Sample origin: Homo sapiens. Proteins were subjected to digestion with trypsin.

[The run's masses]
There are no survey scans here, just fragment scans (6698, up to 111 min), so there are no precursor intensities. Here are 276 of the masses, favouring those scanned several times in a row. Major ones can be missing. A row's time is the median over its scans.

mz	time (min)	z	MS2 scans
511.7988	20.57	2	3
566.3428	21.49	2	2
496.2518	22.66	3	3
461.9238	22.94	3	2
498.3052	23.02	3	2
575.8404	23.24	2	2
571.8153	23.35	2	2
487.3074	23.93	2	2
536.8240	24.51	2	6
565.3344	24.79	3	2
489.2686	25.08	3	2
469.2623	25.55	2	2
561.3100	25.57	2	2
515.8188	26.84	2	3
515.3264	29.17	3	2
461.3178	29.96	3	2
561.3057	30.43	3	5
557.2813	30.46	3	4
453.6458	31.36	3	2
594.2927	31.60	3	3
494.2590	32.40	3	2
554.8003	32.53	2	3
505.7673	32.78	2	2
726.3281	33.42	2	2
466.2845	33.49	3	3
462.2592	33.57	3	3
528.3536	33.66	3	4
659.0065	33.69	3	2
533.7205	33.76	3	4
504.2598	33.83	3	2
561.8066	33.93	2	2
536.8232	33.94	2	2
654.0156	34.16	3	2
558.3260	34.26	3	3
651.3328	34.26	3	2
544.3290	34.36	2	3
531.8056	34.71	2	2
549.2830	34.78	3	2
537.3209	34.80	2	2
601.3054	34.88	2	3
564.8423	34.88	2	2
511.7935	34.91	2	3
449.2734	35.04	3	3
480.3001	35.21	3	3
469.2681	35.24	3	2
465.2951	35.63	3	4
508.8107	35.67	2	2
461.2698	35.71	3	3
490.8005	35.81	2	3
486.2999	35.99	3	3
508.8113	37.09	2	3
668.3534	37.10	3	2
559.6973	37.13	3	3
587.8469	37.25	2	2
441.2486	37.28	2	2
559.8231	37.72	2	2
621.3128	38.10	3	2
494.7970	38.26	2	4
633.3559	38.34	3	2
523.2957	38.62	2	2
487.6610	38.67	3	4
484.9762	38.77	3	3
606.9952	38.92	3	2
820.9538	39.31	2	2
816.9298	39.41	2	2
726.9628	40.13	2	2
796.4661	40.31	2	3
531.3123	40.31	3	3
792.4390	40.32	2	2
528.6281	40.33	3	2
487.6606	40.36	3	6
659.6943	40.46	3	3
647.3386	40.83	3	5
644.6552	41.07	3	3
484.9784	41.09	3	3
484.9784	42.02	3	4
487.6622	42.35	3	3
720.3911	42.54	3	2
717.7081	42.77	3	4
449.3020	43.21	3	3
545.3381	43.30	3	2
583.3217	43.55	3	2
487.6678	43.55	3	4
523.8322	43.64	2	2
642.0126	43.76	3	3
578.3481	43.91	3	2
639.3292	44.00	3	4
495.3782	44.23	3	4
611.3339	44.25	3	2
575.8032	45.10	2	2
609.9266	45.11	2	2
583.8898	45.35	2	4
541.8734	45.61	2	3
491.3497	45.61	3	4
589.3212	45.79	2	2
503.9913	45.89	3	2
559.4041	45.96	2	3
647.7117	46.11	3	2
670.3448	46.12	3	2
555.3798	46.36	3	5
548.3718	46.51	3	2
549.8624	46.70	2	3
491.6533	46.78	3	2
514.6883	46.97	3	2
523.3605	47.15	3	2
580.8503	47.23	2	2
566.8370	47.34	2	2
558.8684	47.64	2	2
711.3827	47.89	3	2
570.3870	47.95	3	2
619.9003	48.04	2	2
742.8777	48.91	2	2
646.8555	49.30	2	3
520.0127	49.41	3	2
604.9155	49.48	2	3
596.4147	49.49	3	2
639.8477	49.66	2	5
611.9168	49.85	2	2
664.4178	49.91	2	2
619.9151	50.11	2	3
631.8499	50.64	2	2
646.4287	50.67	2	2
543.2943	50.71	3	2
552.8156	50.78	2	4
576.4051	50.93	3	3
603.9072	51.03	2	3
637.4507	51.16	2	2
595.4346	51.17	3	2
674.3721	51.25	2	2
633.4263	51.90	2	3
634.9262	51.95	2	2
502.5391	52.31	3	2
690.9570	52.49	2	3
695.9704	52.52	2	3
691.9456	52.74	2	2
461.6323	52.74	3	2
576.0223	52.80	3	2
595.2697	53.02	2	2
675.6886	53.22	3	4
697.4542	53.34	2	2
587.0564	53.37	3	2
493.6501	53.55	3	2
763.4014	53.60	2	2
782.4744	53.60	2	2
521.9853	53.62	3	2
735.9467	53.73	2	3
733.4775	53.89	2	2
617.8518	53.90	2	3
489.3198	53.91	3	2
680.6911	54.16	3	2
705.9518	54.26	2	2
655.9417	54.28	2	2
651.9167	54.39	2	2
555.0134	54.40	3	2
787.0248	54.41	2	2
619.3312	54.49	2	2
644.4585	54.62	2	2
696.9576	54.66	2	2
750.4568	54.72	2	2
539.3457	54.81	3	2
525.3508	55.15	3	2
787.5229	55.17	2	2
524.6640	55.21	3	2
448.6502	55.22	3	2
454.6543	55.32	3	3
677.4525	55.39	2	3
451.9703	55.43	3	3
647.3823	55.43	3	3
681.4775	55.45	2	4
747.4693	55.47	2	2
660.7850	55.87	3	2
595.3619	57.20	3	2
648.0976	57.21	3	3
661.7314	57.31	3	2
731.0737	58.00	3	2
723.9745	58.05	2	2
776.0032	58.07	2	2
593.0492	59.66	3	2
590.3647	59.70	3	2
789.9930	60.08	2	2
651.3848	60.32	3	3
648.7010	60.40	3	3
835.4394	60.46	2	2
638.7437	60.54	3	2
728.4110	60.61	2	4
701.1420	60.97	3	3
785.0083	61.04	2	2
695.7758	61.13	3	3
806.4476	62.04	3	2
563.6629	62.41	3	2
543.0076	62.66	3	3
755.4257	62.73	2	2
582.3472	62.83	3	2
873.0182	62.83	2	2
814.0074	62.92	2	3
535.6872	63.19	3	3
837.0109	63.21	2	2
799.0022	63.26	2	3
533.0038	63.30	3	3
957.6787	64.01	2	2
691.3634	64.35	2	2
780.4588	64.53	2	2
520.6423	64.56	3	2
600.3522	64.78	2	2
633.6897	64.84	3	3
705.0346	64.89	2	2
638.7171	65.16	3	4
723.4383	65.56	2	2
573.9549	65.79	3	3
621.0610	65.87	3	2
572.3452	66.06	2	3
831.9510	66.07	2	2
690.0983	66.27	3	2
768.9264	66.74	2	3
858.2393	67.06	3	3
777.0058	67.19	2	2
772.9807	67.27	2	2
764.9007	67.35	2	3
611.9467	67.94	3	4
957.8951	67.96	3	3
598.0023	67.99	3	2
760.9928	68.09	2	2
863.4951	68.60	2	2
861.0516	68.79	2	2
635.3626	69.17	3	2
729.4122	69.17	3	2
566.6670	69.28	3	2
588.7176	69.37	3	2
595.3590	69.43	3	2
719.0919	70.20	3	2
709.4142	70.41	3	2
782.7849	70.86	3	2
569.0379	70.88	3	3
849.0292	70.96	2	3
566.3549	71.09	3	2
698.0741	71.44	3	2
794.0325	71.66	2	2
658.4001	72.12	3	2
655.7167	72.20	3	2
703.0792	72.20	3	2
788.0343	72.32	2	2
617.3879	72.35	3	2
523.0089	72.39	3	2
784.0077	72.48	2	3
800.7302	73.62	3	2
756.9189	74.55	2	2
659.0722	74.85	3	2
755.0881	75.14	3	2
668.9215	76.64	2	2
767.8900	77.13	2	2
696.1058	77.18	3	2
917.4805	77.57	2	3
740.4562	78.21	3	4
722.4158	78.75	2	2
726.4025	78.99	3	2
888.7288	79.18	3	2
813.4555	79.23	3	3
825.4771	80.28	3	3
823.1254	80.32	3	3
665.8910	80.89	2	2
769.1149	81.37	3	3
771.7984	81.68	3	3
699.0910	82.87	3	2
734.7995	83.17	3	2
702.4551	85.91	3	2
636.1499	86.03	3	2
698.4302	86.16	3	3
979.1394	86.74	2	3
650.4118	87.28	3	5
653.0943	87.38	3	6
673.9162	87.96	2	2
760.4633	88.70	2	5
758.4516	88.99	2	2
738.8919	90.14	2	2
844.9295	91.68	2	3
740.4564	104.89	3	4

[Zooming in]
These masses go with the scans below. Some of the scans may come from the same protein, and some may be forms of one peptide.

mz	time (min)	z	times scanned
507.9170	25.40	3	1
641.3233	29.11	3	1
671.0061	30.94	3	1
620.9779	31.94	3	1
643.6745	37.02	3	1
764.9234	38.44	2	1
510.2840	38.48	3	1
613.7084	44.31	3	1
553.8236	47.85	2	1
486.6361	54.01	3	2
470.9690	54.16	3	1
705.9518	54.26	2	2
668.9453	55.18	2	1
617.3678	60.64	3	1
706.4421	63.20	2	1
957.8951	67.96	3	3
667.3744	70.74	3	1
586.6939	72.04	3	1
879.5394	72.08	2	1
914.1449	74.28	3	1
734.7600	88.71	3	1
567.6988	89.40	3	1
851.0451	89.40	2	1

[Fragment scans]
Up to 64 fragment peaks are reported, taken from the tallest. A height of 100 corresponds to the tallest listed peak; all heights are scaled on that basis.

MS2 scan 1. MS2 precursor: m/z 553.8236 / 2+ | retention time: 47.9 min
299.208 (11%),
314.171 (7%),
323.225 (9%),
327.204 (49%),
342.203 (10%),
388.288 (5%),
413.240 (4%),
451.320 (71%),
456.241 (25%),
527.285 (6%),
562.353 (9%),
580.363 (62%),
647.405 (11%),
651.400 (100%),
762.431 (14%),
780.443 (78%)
Proposed sequence: QVVEAEK[+304.2071] (secure)
Source protein: SEC23-interacting protein (SEC23IP, Q9Y6Y8)
Fragment assignments: 299.208 (a(3)); 327.204 (b(3)); 451.320 (y(1)); 456.241 (b(4)); 527.285 (b(5)); 562.353 (y(2)-H2O); 580.363 (y(2)); 651.400 (y(3)); 762.431 (y(4)-H2O); 780.443 (y(4))

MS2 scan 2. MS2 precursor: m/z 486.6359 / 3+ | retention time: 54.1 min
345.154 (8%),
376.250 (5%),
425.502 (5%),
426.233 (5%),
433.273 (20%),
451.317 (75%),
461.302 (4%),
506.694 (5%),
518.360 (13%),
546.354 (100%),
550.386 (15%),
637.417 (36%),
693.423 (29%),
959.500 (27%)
Proposed sequence: [+304.2071]-AGIFQSVK[+304.2071] (secure)
Source protein: Cytochrome c oxidase subunit 6C (COX6C, P09669)
Fragment assignments: 376.250 (b(1)); 433.273 (b(2)); 451.317 (y(1)); 518.360 (a(3)); 546.354 (b(3)); 550.386 (y(2)); 637.417 (y(3)); 693.423 (b(4))

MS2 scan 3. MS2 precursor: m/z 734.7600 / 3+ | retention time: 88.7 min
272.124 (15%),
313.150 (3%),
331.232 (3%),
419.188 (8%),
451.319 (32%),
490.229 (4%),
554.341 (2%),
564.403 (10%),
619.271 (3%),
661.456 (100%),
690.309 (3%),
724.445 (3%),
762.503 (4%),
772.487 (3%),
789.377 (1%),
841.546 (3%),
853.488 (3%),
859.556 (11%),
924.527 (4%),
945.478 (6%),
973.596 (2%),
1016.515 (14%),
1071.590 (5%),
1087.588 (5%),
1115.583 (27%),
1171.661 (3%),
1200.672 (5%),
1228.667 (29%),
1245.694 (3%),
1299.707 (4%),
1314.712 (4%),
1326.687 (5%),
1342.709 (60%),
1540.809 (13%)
Proposed sequence: [+304.2071]-VFERAVQYNEPLK[+304.2071] via the M+1 peak (uncertain)
Source protein: Protein RRP5 homolog (PDCD11, Q14690), if the peptide is right
Fragment assignments: 331.232 (y(3) 2+); 451.319 (y(1)); 564.403 (y(2)); 661.456 (y(3)); 772.487 (y(4)-H2O); 1540.809 (b(10))

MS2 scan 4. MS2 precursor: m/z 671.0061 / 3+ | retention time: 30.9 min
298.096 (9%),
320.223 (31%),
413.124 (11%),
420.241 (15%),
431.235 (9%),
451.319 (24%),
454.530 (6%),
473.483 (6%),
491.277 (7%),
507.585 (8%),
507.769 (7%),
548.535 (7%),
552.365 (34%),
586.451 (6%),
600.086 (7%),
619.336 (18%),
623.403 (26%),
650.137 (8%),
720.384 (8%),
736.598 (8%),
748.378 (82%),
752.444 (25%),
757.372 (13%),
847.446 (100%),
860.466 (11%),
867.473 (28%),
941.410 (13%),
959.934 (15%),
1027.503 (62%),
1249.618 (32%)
Proposed sequence: [+304.2071]-DAQEVHC[+57.0215]DEATK[+304.2071] (secure)
Source protein: Biotinidase (BTD, P43251)
Fragment assignments: 298.096 (int(HC[+57.0215])); 413.124 (int(HC[+57.0215]D)); 420.241 (b(1)); 451.319 (y(1)); 491.277 (b(2)); 507.585 (y(10) 3+); 552.365 (y(2)); 619.336 (b(3)); 623.403 (y(3)); 720.384 (a(4)); 748.378 (b(4)); 752.444 (y(4)); 847.446 (b(5)); 867.473 (y(5)); 1027.503 (y(6))

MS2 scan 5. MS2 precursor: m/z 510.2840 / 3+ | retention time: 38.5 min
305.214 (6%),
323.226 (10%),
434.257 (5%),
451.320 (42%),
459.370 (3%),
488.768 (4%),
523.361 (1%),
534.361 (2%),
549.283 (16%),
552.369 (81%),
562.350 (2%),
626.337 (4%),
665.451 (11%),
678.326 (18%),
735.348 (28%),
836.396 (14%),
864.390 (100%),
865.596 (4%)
Proposed sequence: [+304.2071]-EDEGEITK[+304.2071] (secure)
Source protein: Tenascin (TNC, P24821)
Fragment assignments: 305.214 (intact tag); 434.257 (b(1)); 451.320 (y(1)); 534.361 (y(2)-H2O); 549.283 (b(2)); 552.369 (y(2)); 665.451 (y(3)); 678.326 (b(3)); 735.348 (b(4)); 836.396 (a(5)); 864.390 (b(5))

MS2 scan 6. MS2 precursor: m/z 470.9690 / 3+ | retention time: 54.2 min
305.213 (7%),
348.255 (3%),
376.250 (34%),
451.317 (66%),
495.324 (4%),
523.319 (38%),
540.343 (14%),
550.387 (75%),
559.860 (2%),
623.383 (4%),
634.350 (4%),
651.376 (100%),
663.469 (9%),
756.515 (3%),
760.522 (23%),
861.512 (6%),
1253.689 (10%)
Proposed sequence: [+304.2071]-AFQPLVK[+304.2071] (secure)
Source protein: Deoxyribonuclease-2-alpha (DNASE2, O00115)
Fragment assignments: 305.213 (intact tag); 348.255 (a(1)); 376.250 (b(1)); 451.317 (y(1)); 495.324 (a(2)); 523.319 (b(2)); 550.387 (y(2)); 623.383 (a(3)); 634.350 (b(3)-NH3); 651.376 (b(3)); 663.469 (y(3)); 760.522 (y(4)); 861.512 (b(5))

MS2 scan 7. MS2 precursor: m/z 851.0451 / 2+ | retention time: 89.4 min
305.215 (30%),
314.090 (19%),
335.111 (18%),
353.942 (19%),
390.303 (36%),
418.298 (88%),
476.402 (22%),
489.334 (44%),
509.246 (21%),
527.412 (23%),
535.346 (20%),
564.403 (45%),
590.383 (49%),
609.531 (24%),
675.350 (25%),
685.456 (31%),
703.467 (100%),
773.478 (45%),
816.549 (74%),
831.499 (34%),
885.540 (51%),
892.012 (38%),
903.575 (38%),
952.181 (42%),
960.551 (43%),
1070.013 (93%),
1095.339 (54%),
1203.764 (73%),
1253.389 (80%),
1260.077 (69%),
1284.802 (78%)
Proposed sequence: [+304.2071]-IATLISSFLK[+304.2071] (secure)
Source protein: Phosphoacetylglucosamine mutase (PGM3, O95394)
Fragment assignments: 305.215 (intact tag); 390.303 (a(1)); 418.298 (b(1)); 489.334 (b(2)); 564.403 (y(2)); 590.383 (b(3)); 685.456 (b(4)-H2O); 703.467 (b(4)); 816.549 (b(5)); 885.540 (y(5)); 903.575 (b(6))

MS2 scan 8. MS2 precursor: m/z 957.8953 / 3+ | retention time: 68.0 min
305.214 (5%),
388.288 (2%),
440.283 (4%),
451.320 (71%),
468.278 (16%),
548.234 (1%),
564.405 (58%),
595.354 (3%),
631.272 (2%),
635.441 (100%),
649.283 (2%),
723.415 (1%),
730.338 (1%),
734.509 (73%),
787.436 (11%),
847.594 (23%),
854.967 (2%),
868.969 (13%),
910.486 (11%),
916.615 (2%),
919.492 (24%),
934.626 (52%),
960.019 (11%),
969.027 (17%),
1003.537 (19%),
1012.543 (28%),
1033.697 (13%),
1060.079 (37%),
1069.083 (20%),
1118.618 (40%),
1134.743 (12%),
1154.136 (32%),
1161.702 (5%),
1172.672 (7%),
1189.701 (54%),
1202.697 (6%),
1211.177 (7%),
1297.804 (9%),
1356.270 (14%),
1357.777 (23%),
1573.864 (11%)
Proposed sequence: [+304.2071]-YPLRNLQPASEYTVSLVAIK[+304.2071] via the M+1 peak (secure)
Source protein: Fibronectin (FN1, P02751)
Fragment assignments: 305.214 (intact tag); 440.283 (a(1)); 451.320 (y(1)); 468.278 (b(1)); 548.234 (int(PASEY)); 564.405 (y(2)); 595.354 (b(7) 2+); 635.441 (y(3)); 649.283 (int(PASEYT)); 734.509 (y(4)); 787.436 (b(11) 2+); 847.594 (y(5)); 868.969 (b(12) 2+); 910.486 (b(13)-H2O 2+); 916.615 (y(6)-H2O); 919.492 (b(13) 2+); 934.626 (y(6)); 960.019 (b(14)-H2O 2+); 969.027 (b(14) 2+); 1003.537 (b(15)-H2O 2+); 1012.543 (b(15) 2+); 1033.697 (y(7)); 1060.079 (b(16)-H2O 2+); 1069.083 (b(16) 2+); 1118.618 (b(17) 2+); 1134.743 (y(8)); 1154.136 (b(18) 2+); 1161.702 (a(7)); 1172.672 (b(7)-NH3); 1189.701 (b(7)); 1297.804 (y(9)); 1573.864 (b(11))

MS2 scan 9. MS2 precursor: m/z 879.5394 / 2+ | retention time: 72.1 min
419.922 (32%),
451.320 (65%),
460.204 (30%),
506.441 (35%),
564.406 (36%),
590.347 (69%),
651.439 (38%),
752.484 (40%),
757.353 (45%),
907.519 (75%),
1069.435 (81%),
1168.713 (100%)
Proposed sequence: [+304.2071]-IGDFGLVTSLK[+304.2071] (secure)
Source protein: Interferon-induced, double-stranded RNA-activated protein kinase (EIF2AK2, P19525)
Fragment assignments: 451.320 (y(1)); 564.406 (y(2)); 590.347 (b(3)); 651.439 (y(3)); 752.484 (y(4)); 907.519 (b(6)); 1168.713 (y(8))

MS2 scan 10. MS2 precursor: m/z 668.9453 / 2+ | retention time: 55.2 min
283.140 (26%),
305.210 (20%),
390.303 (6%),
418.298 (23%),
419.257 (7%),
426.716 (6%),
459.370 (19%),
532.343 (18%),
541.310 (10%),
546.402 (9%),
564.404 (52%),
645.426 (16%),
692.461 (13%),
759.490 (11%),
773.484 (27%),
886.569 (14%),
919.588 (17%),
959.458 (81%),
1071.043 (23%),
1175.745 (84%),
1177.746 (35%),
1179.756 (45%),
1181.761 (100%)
Proposed sequence: [+304.2071]-LGVAQIK[+304.2071] (probable)
Source protein: HMG domain-containing protein 3 (HMGXB3, Q12766)
Fragment assignments: 390.303 (a(1)); 418.298 (b(1)); 564.404 (y(2)); 645.426 (b(4)); 692.461 (y(3)); 773.484 (b(5)); 886.569 (b(6)); 919.588 (y(6))

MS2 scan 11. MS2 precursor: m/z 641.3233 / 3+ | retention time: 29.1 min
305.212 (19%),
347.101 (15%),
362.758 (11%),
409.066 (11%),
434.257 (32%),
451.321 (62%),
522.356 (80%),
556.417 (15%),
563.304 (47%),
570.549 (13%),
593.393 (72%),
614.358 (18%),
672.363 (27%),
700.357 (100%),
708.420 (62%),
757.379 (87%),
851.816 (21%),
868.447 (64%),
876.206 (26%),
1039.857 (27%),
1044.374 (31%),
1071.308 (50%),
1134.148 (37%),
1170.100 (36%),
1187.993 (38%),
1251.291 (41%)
Proposed sequence: [+304.2071]-EEHGPEAC[+57.0215]DAAK[+304.2071] (secure)
Source protein: T-box transcription factor TBX3 (TBX3, O15119)
Fragment assignments: 305.212 (intact tag); 347.101 (int(AC[+57.0215]D)); 434.257 (b(1)); 451.321 (y(1)); 522.356 (y(2)); 563.304 (b(2)); 593.393 (y(3)); 672.363 (a(3)); 700.357 (b(3)); 708.420 (y(4)); 757.379 (b(4)); 868.447 (y(5))

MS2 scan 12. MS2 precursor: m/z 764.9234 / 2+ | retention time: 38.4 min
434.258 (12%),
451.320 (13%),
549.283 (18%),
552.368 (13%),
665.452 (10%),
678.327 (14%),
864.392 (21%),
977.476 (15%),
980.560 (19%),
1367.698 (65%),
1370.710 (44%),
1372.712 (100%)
The same neutral mass as scan 5, in a different charge state and at about the same time. Recurring here: scan 5's b(1), b(2), b(3), b(5), y(1), y(2) and y(3).
Proposed sequence: [+304.2071]-EDEGEITK[+304.2071] (secure)
Source protein: Tenascin (TNC, P24821)
Fragment assignments: 434.258 (b(1)); 451.320 (y(1)); 549.283 (b(2)); 552.368 (y(2)); 665.452 (y(3)); 678.327 (b(3)); 864.392 (b(5)); 977.476 (b(6)); 980.560 (y(6))

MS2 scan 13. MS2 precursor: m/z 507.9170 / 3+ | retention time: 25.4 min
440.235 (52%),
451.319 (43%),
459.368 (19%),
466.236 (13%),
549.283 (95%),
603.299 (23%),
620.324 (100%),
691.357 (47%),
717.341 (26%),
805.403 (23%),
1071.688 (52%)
Proposed sequence: [+304.2071]-EDAANNYARGH (secure)
Source protein: Tubulin alpha-1A chain (TUBA1A, Q71U36) (or a close relative)
Fragment assignments: 440.235 (y(4)); 549.283 (b(2)); 603.299 (y(5)); 620.324 (b(3)); 691.357 (b(4)); 717.341 (y(6)); 805.403 (b(5))

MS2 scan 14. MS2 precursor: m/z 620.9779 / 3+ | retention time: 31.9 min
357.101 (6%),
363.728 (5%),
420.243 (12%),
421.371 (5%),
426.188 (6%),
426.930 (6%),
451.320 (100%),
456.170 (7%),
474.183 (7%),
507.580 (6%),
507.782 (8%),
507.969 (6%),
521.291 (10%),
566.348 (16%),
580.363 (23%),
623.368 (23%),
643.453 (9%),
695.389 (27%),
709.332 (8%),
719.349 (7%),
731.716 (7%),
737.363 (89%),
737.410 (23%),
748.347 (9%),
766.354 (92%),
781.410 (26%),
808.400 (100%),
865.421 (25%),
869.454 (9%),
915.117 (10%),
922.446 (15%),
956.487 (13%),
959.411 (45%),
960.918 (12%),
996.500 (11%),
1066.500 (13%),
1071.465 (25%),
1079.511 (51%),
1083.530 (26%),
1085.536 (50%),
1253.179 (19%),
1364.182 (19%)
Proposed sequence: [+304.2071]-DSDSGVGSDNGDK[+304.2071] (probable)
Source protein: Leucine-rich repeat and calponin homology domain-containing protein 1 (LRCH1, Q9Y2L9)
Fragment assignments: 420.243 (b(1)); 451.320 (y(1)); 566.348 (y(2)); 623.368 (y(3)); 709.332 (b(4)); 737.410 (y(4)); 748.347 (b(5)-H2O); 766.354 (b(5)); 865.421 (b(6)); 922.446 (b(7)); 996.500 (y(7))

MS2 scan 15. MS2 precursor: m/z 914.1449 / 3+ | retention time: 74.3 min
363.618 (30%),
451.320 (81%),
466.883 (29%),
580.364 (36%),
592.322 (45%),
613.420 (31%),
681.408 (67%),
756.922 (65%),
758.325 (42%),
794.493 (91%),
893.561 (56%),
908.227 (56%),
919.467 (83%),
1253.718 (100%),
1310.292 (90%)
Proposed sequence: [+304.2071]-SEAPETPMEEEAELVLTEK[+304.2071] (probable)
Source protein: RRP12-like protein (RRP12, Q5JTH9)
Fragment assignments: 451.320 (y(1)); 580.364 (y(2)); 592.322 (b(3)); 681.408 (y(3)); 794.493 (y(4)); 893.561 (y(5)); 919.467 (b(6))

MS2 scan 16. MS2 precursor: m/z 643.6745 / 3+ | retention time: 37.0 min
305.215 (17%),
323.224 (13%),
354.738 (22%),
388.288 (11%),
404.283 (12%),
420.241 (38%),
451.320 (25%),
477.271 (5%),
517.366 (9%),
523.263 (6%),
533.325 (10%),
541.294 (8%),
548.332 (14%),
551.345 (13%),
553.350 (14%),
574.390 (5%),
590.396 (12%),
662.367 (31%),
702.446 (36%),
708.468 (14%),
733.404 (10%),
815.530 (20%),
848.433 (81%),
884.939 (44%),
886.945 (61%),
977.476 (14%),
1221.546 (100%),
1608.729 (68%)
Proposed sequence: [+304.2071]-DLEADEEDTRK[+304.2071] (secure)
Source protein: Eukaryotic translation initiation factor 2 subunit 2 (EIF2S2, P20042)
Fragment assignments: 305.215 (intact tag); 354.738 (y(3) 2+); 420.241 (b(1)); 451.320 (y(1)); 533.325 (b(2)); 541.294 (y(6) 2+); 590.396 (y(2)-NH3); 662.367 (b(3)); 708.468 (y(3)); 733.404 (b(4)); 848.433 (b(5)); 977.476 (b(6)); 1221.546 (b(8))

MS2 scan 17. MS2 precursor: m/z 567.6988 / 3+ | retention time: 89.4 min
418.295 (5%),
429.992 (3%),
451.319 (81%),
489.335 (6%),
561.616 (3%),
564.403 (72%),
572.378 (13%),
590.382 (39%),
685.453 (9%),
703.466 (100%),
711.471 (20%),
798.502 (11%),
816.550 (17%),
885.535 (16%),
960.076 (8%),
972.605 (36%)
Same neutral mass as scan 7, in a different charge state and at about the same time. Shared peaks include that scan's b(1), b(2), b(3), b(4), b(5), y(2) and y(5).
Proposed sequence: [+304.2071]-IATLISSFLK[+304.2071] (secure)
Source protein: Phosphoacetylglucosamine mutase (PGM3, O95394)
Fragment assignments: 418.295 (b(1)); 451.319 (y(1)); 489.335 (b(2)); 564.403 (y(2)); 572.378 (b(3)-H2O); 590.382 (b(3)); 685.453 (b(4)-H2O); 703.466 (b(4)); 711.471 (y(3)); 798.502 (y(4)); 816.550 (b(5)); 885.535 (y(5)); 972.605 (b(7)-H2O)

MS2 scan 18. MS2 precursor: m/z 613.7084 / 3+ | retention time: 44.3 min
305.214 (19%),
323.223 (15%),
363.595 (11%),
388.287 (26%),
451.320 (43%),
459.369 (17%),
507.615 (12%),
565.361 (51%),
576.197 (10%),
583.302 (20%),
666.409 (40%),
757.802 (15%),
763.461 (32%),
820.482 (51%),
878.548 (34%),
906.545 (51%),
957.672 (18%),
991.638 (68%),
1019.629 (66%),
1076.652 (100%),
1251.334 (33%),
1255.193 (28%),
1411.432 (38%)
Proposed sequence: [+304.2071]-RFVAGALGPTNK[+304.2071] (secure)
Source protein: Methionine synthase (MTR, Q99707)
Fragment assignments: 305.214 (intact tag); 451.320 (y(1)); 565.361 (y(2)); 666.409 (y(3)); 763.461 (y(4)); 820.482 (y(5)); 878.548 (a(6)); 906.545 (b(6)); 991.638 (a(7)); 1019.629 (b(7)); 1076.652 (b(8))

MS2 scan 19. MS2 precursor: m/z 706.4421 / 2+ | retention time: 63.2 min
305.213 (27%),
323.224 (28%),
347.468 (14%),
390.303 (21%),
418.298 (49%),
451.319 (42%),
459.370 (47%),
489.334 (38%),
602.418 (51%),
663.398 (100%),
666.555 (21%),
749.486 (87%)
Proposed sequence: [+304.2071]-LALFPDK[+304.2071] (secure)
Source protein: Neuroblastoma suppressor of tumorigenicity 1 (NBL1, P41271)
Fragment assignments: 305.213 (intact tag); 390.303 (a(1)); 418.298 (b(1)); 451.319 (y(1)); 489.334 (b(2)); 602.418 (b(3)); 663.398 (y(3)); 749.486 (b(4))

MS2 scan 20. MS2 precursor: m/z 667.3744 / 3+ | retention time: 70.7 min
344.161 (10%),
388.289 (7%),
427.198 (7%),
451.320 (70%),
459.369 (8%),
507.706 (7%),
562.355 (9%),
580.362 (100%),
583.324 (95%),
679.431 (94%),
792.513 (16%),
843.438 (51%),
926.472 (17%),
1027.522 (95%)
Proposed sequence: [+304.2071]-FMPYTTYLVEK[+304.2071] (secure)
Source protein: GPI ethanolamine phosphate transferase 2, catalytic subunit (PIGG, Q5H8A4)
Fragment assignments: 451.320 (y(1)); 562.355 (y(2)-H2O); 580.362 (y(2)); 583.324 (b(2)); 679.431 (y(3)); 792.513 (y(4)); 843.438 (b(4)); 926.472 (b(5)-H2O); 1027.522 (b(6)-H2O)

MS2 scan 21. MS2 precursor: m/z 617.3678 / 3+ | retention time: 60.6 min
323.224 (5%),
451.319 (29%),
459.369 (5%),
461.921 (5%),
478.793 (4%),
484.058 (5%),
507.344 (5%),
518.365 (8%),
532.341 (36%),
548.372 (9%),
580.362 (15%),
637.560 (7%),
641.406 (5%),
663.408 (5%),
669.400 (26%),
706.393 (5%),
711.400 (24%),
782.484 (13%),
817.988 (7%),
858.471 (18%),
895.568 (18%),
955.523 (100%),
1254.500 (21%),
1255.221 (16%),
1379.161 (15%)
Proposed sequence: [+304.2071]-AVGHLIPFMEK[+304.2071] (secure)
Source protein: Methionine synthase (MTR, Q99707)
Fragment assignments: 451.319 (y(1)); 532.341 (b(3)); 580.362 (y(2)); 641.406 (a(4)); 669.400 (b(4)); 711.400 (y(3)); 782.484 (b(5)); 858.471 (y(4)); 895.568 (b(6)); 955.523 (y(5))

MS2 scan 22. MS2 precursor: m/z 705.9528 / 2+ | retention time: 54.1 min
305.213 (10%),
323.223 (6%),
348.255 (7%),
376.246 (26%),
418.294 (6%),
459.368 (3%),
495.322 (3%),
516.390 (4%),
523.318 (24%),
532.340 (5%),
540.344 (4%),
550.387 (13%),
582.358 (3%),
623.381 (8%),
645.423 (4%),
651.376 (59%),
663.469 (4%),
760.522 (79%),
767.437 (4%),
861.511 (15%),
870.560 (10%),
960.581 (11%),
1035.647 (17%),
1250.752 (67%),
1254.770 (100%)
The same neutral mass as scan 6, in a different charge state and at about the same time. Recurring here: scan 6's b(1), b(2), b(3), b(5), y(2), y(3) and y(4).
Proposed sequence: [+304.2071]-AFQPLVK[+304.2071] (secure)
Source protein: Deoxyribonuclease-2-alpha (DNASE2, O00115)
Fragment assignments: 305.213 (intact tag); 348.255 (a(1)); 376.246 (b(1)); 495.322 (a(2)); 523.318 (b(2)); 550.387 (y(2)); 623.381 (a(3)); 651.376 (b(3)); 663.469 (y(3)); 760.522 (y(4)); 861.511 (b(5)); 960.581 (b(6)); 1035.647 (y(6))

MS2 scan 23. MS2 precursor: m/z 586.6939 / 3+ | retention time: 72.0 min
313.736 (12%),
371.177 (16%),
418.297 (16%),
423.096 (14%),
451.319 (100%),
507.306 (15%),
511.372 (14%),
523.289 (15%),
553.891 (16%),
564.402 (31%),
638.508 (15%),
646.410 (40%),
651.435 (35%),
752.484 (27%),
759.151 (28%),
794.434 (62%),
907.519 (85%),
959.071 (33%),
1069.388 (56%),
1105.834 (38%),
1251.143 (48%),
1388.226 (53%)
The same neutral mass as scan 9, in a different charge state and at about the same time. The peaks in common include scan 9's b(6), y(1), y(2), y(3) and y(4).
Proposed sequence: [+304.2071]-IGDFGLVTSLK[+304.2071] (secure)
Source protein: Interferon-induced, double-stranded RNA-activated protein kinase (EIF2AK2, P19525)
Fragment assignments: 418.297 (b(1)); 451.319 (y(1)); 564.402 (y(2)); 651.435 (y(3)); 752.484 (y(4)); 794.434 (b(5)); 907.519 (b(6))

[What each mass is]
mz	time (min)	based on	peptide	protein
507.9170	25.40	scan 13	[+304.2071]-EDAANNYARGH	TUBA1A (or a close relative)
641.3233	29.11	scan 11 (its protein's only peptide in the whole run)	[+304.2071]-EEHGPEAC[+57.0215]DAAK[+304.2071]	TBX3 (rests on one peptide)
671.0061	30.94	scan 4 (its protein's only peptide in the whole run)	[+304.2071]-DAQEVHC[+57.0215]DEATK[+304.2071]	BTD (rests on one peptide)
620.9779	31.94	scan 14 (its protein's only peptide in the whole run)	[+304.2071]-DSDSGVGSDNGDK[+304.2071]	LRCH1 (rests on one peptide)
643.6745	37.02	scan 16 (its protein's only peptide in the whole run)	[+304.2071]-DLEADEEDTRK[+304.2071]	EIF2S2 (rests on one peptide)
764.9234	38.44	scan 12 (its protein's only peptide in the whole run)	[+304.2071]-EDEGEITK[+304.2071]	TNC (rests on one peptide)
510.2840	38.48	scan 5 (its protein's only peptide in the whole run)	[+304.2071]-EDEGEITK[+304.2071]	TNC (rests on one peptide)
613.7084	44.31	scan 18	[+304.2071]-RFVAGALGPTNK[+304.2071]	MTR
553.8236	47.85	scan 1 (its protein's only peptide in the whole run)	QVVEAEK[+304.2071]	SEC23IP (rests on one peptide)
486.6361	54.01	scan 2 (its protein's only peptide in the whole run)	[+304.2071]-AGIFQSVK[+304.2071]	COX6C (rests on one peptide)
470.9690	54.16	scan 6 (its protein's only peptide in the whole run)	[+304.2071]-AFQPLVK[+304.2071]	DNASE2 (rests on one peptide)
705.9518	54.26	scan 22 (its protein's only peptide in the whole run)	[+304.2071]-AFQPLVK[+304.2071]	DNASE2 (rests on one peptide)
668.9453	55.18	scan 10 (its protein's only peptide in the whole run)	[+304.2071]-LGVAQIK[+304.2071]	HMGXB3 (rests on one peptide)
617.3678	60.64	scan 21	[+304.2071]-AVGHLIPFMEK[+304.2071]	MTR
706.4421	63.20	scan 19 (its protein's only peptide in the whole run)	[+304.2071]-LALFPDK[+304.2071]	NBL1 (rests on one peptide)
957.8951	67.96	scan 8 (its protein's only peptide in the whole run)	[+304.2071]-YPLRNLQPASEYTVSLVAIK[+304.2071] via the M+1 peak	FN1 (rests on one peptide)
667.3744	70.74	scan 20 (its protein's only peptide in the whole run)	[+304.2071]-FMPYTTYLVEK[+304.2071]	PIGG (rests on one peptide)
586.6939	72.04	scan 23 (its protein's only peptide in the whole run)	[+304.2071]-IGDFGLVTSLK[+304.2071]	EIF2AK2 (rests on one peptide)
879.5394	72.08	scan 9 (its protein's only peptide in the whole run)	[+304.2071]-IGDFGLVTSLK[+304.2071]	EIF2AK2 (rests on one peptide)
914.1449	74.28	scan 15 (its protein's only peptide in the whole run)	[+304.2071]-SEAPETPMEEEAELVLTEK[+304.2071]	RRP12 (rests on one peptide)
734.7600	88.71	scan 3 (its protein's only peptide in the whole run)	[+304.2071]-VFERAVQYNEPLK[+304.2071] via the M+1 peak (uncertain)	PDCD11, if the peptide is right (rests on one peptide)
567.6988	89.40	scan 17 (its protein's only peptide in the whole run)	[+304.2071]-IATLISSFLK[+304.2071]	PGM3 (rests on one peptide)
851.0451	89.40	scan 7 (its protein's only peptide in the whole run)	[+304.2071]-IATLISSFLK[+304.2071]	PGM3 (rests on one peptide)

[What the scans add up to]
- Scans 18 and 21: 2 peptides of Methionine synthase (MTR, Q99707). These scans cover residues 140-151 and 743-753 of its 1265 residues.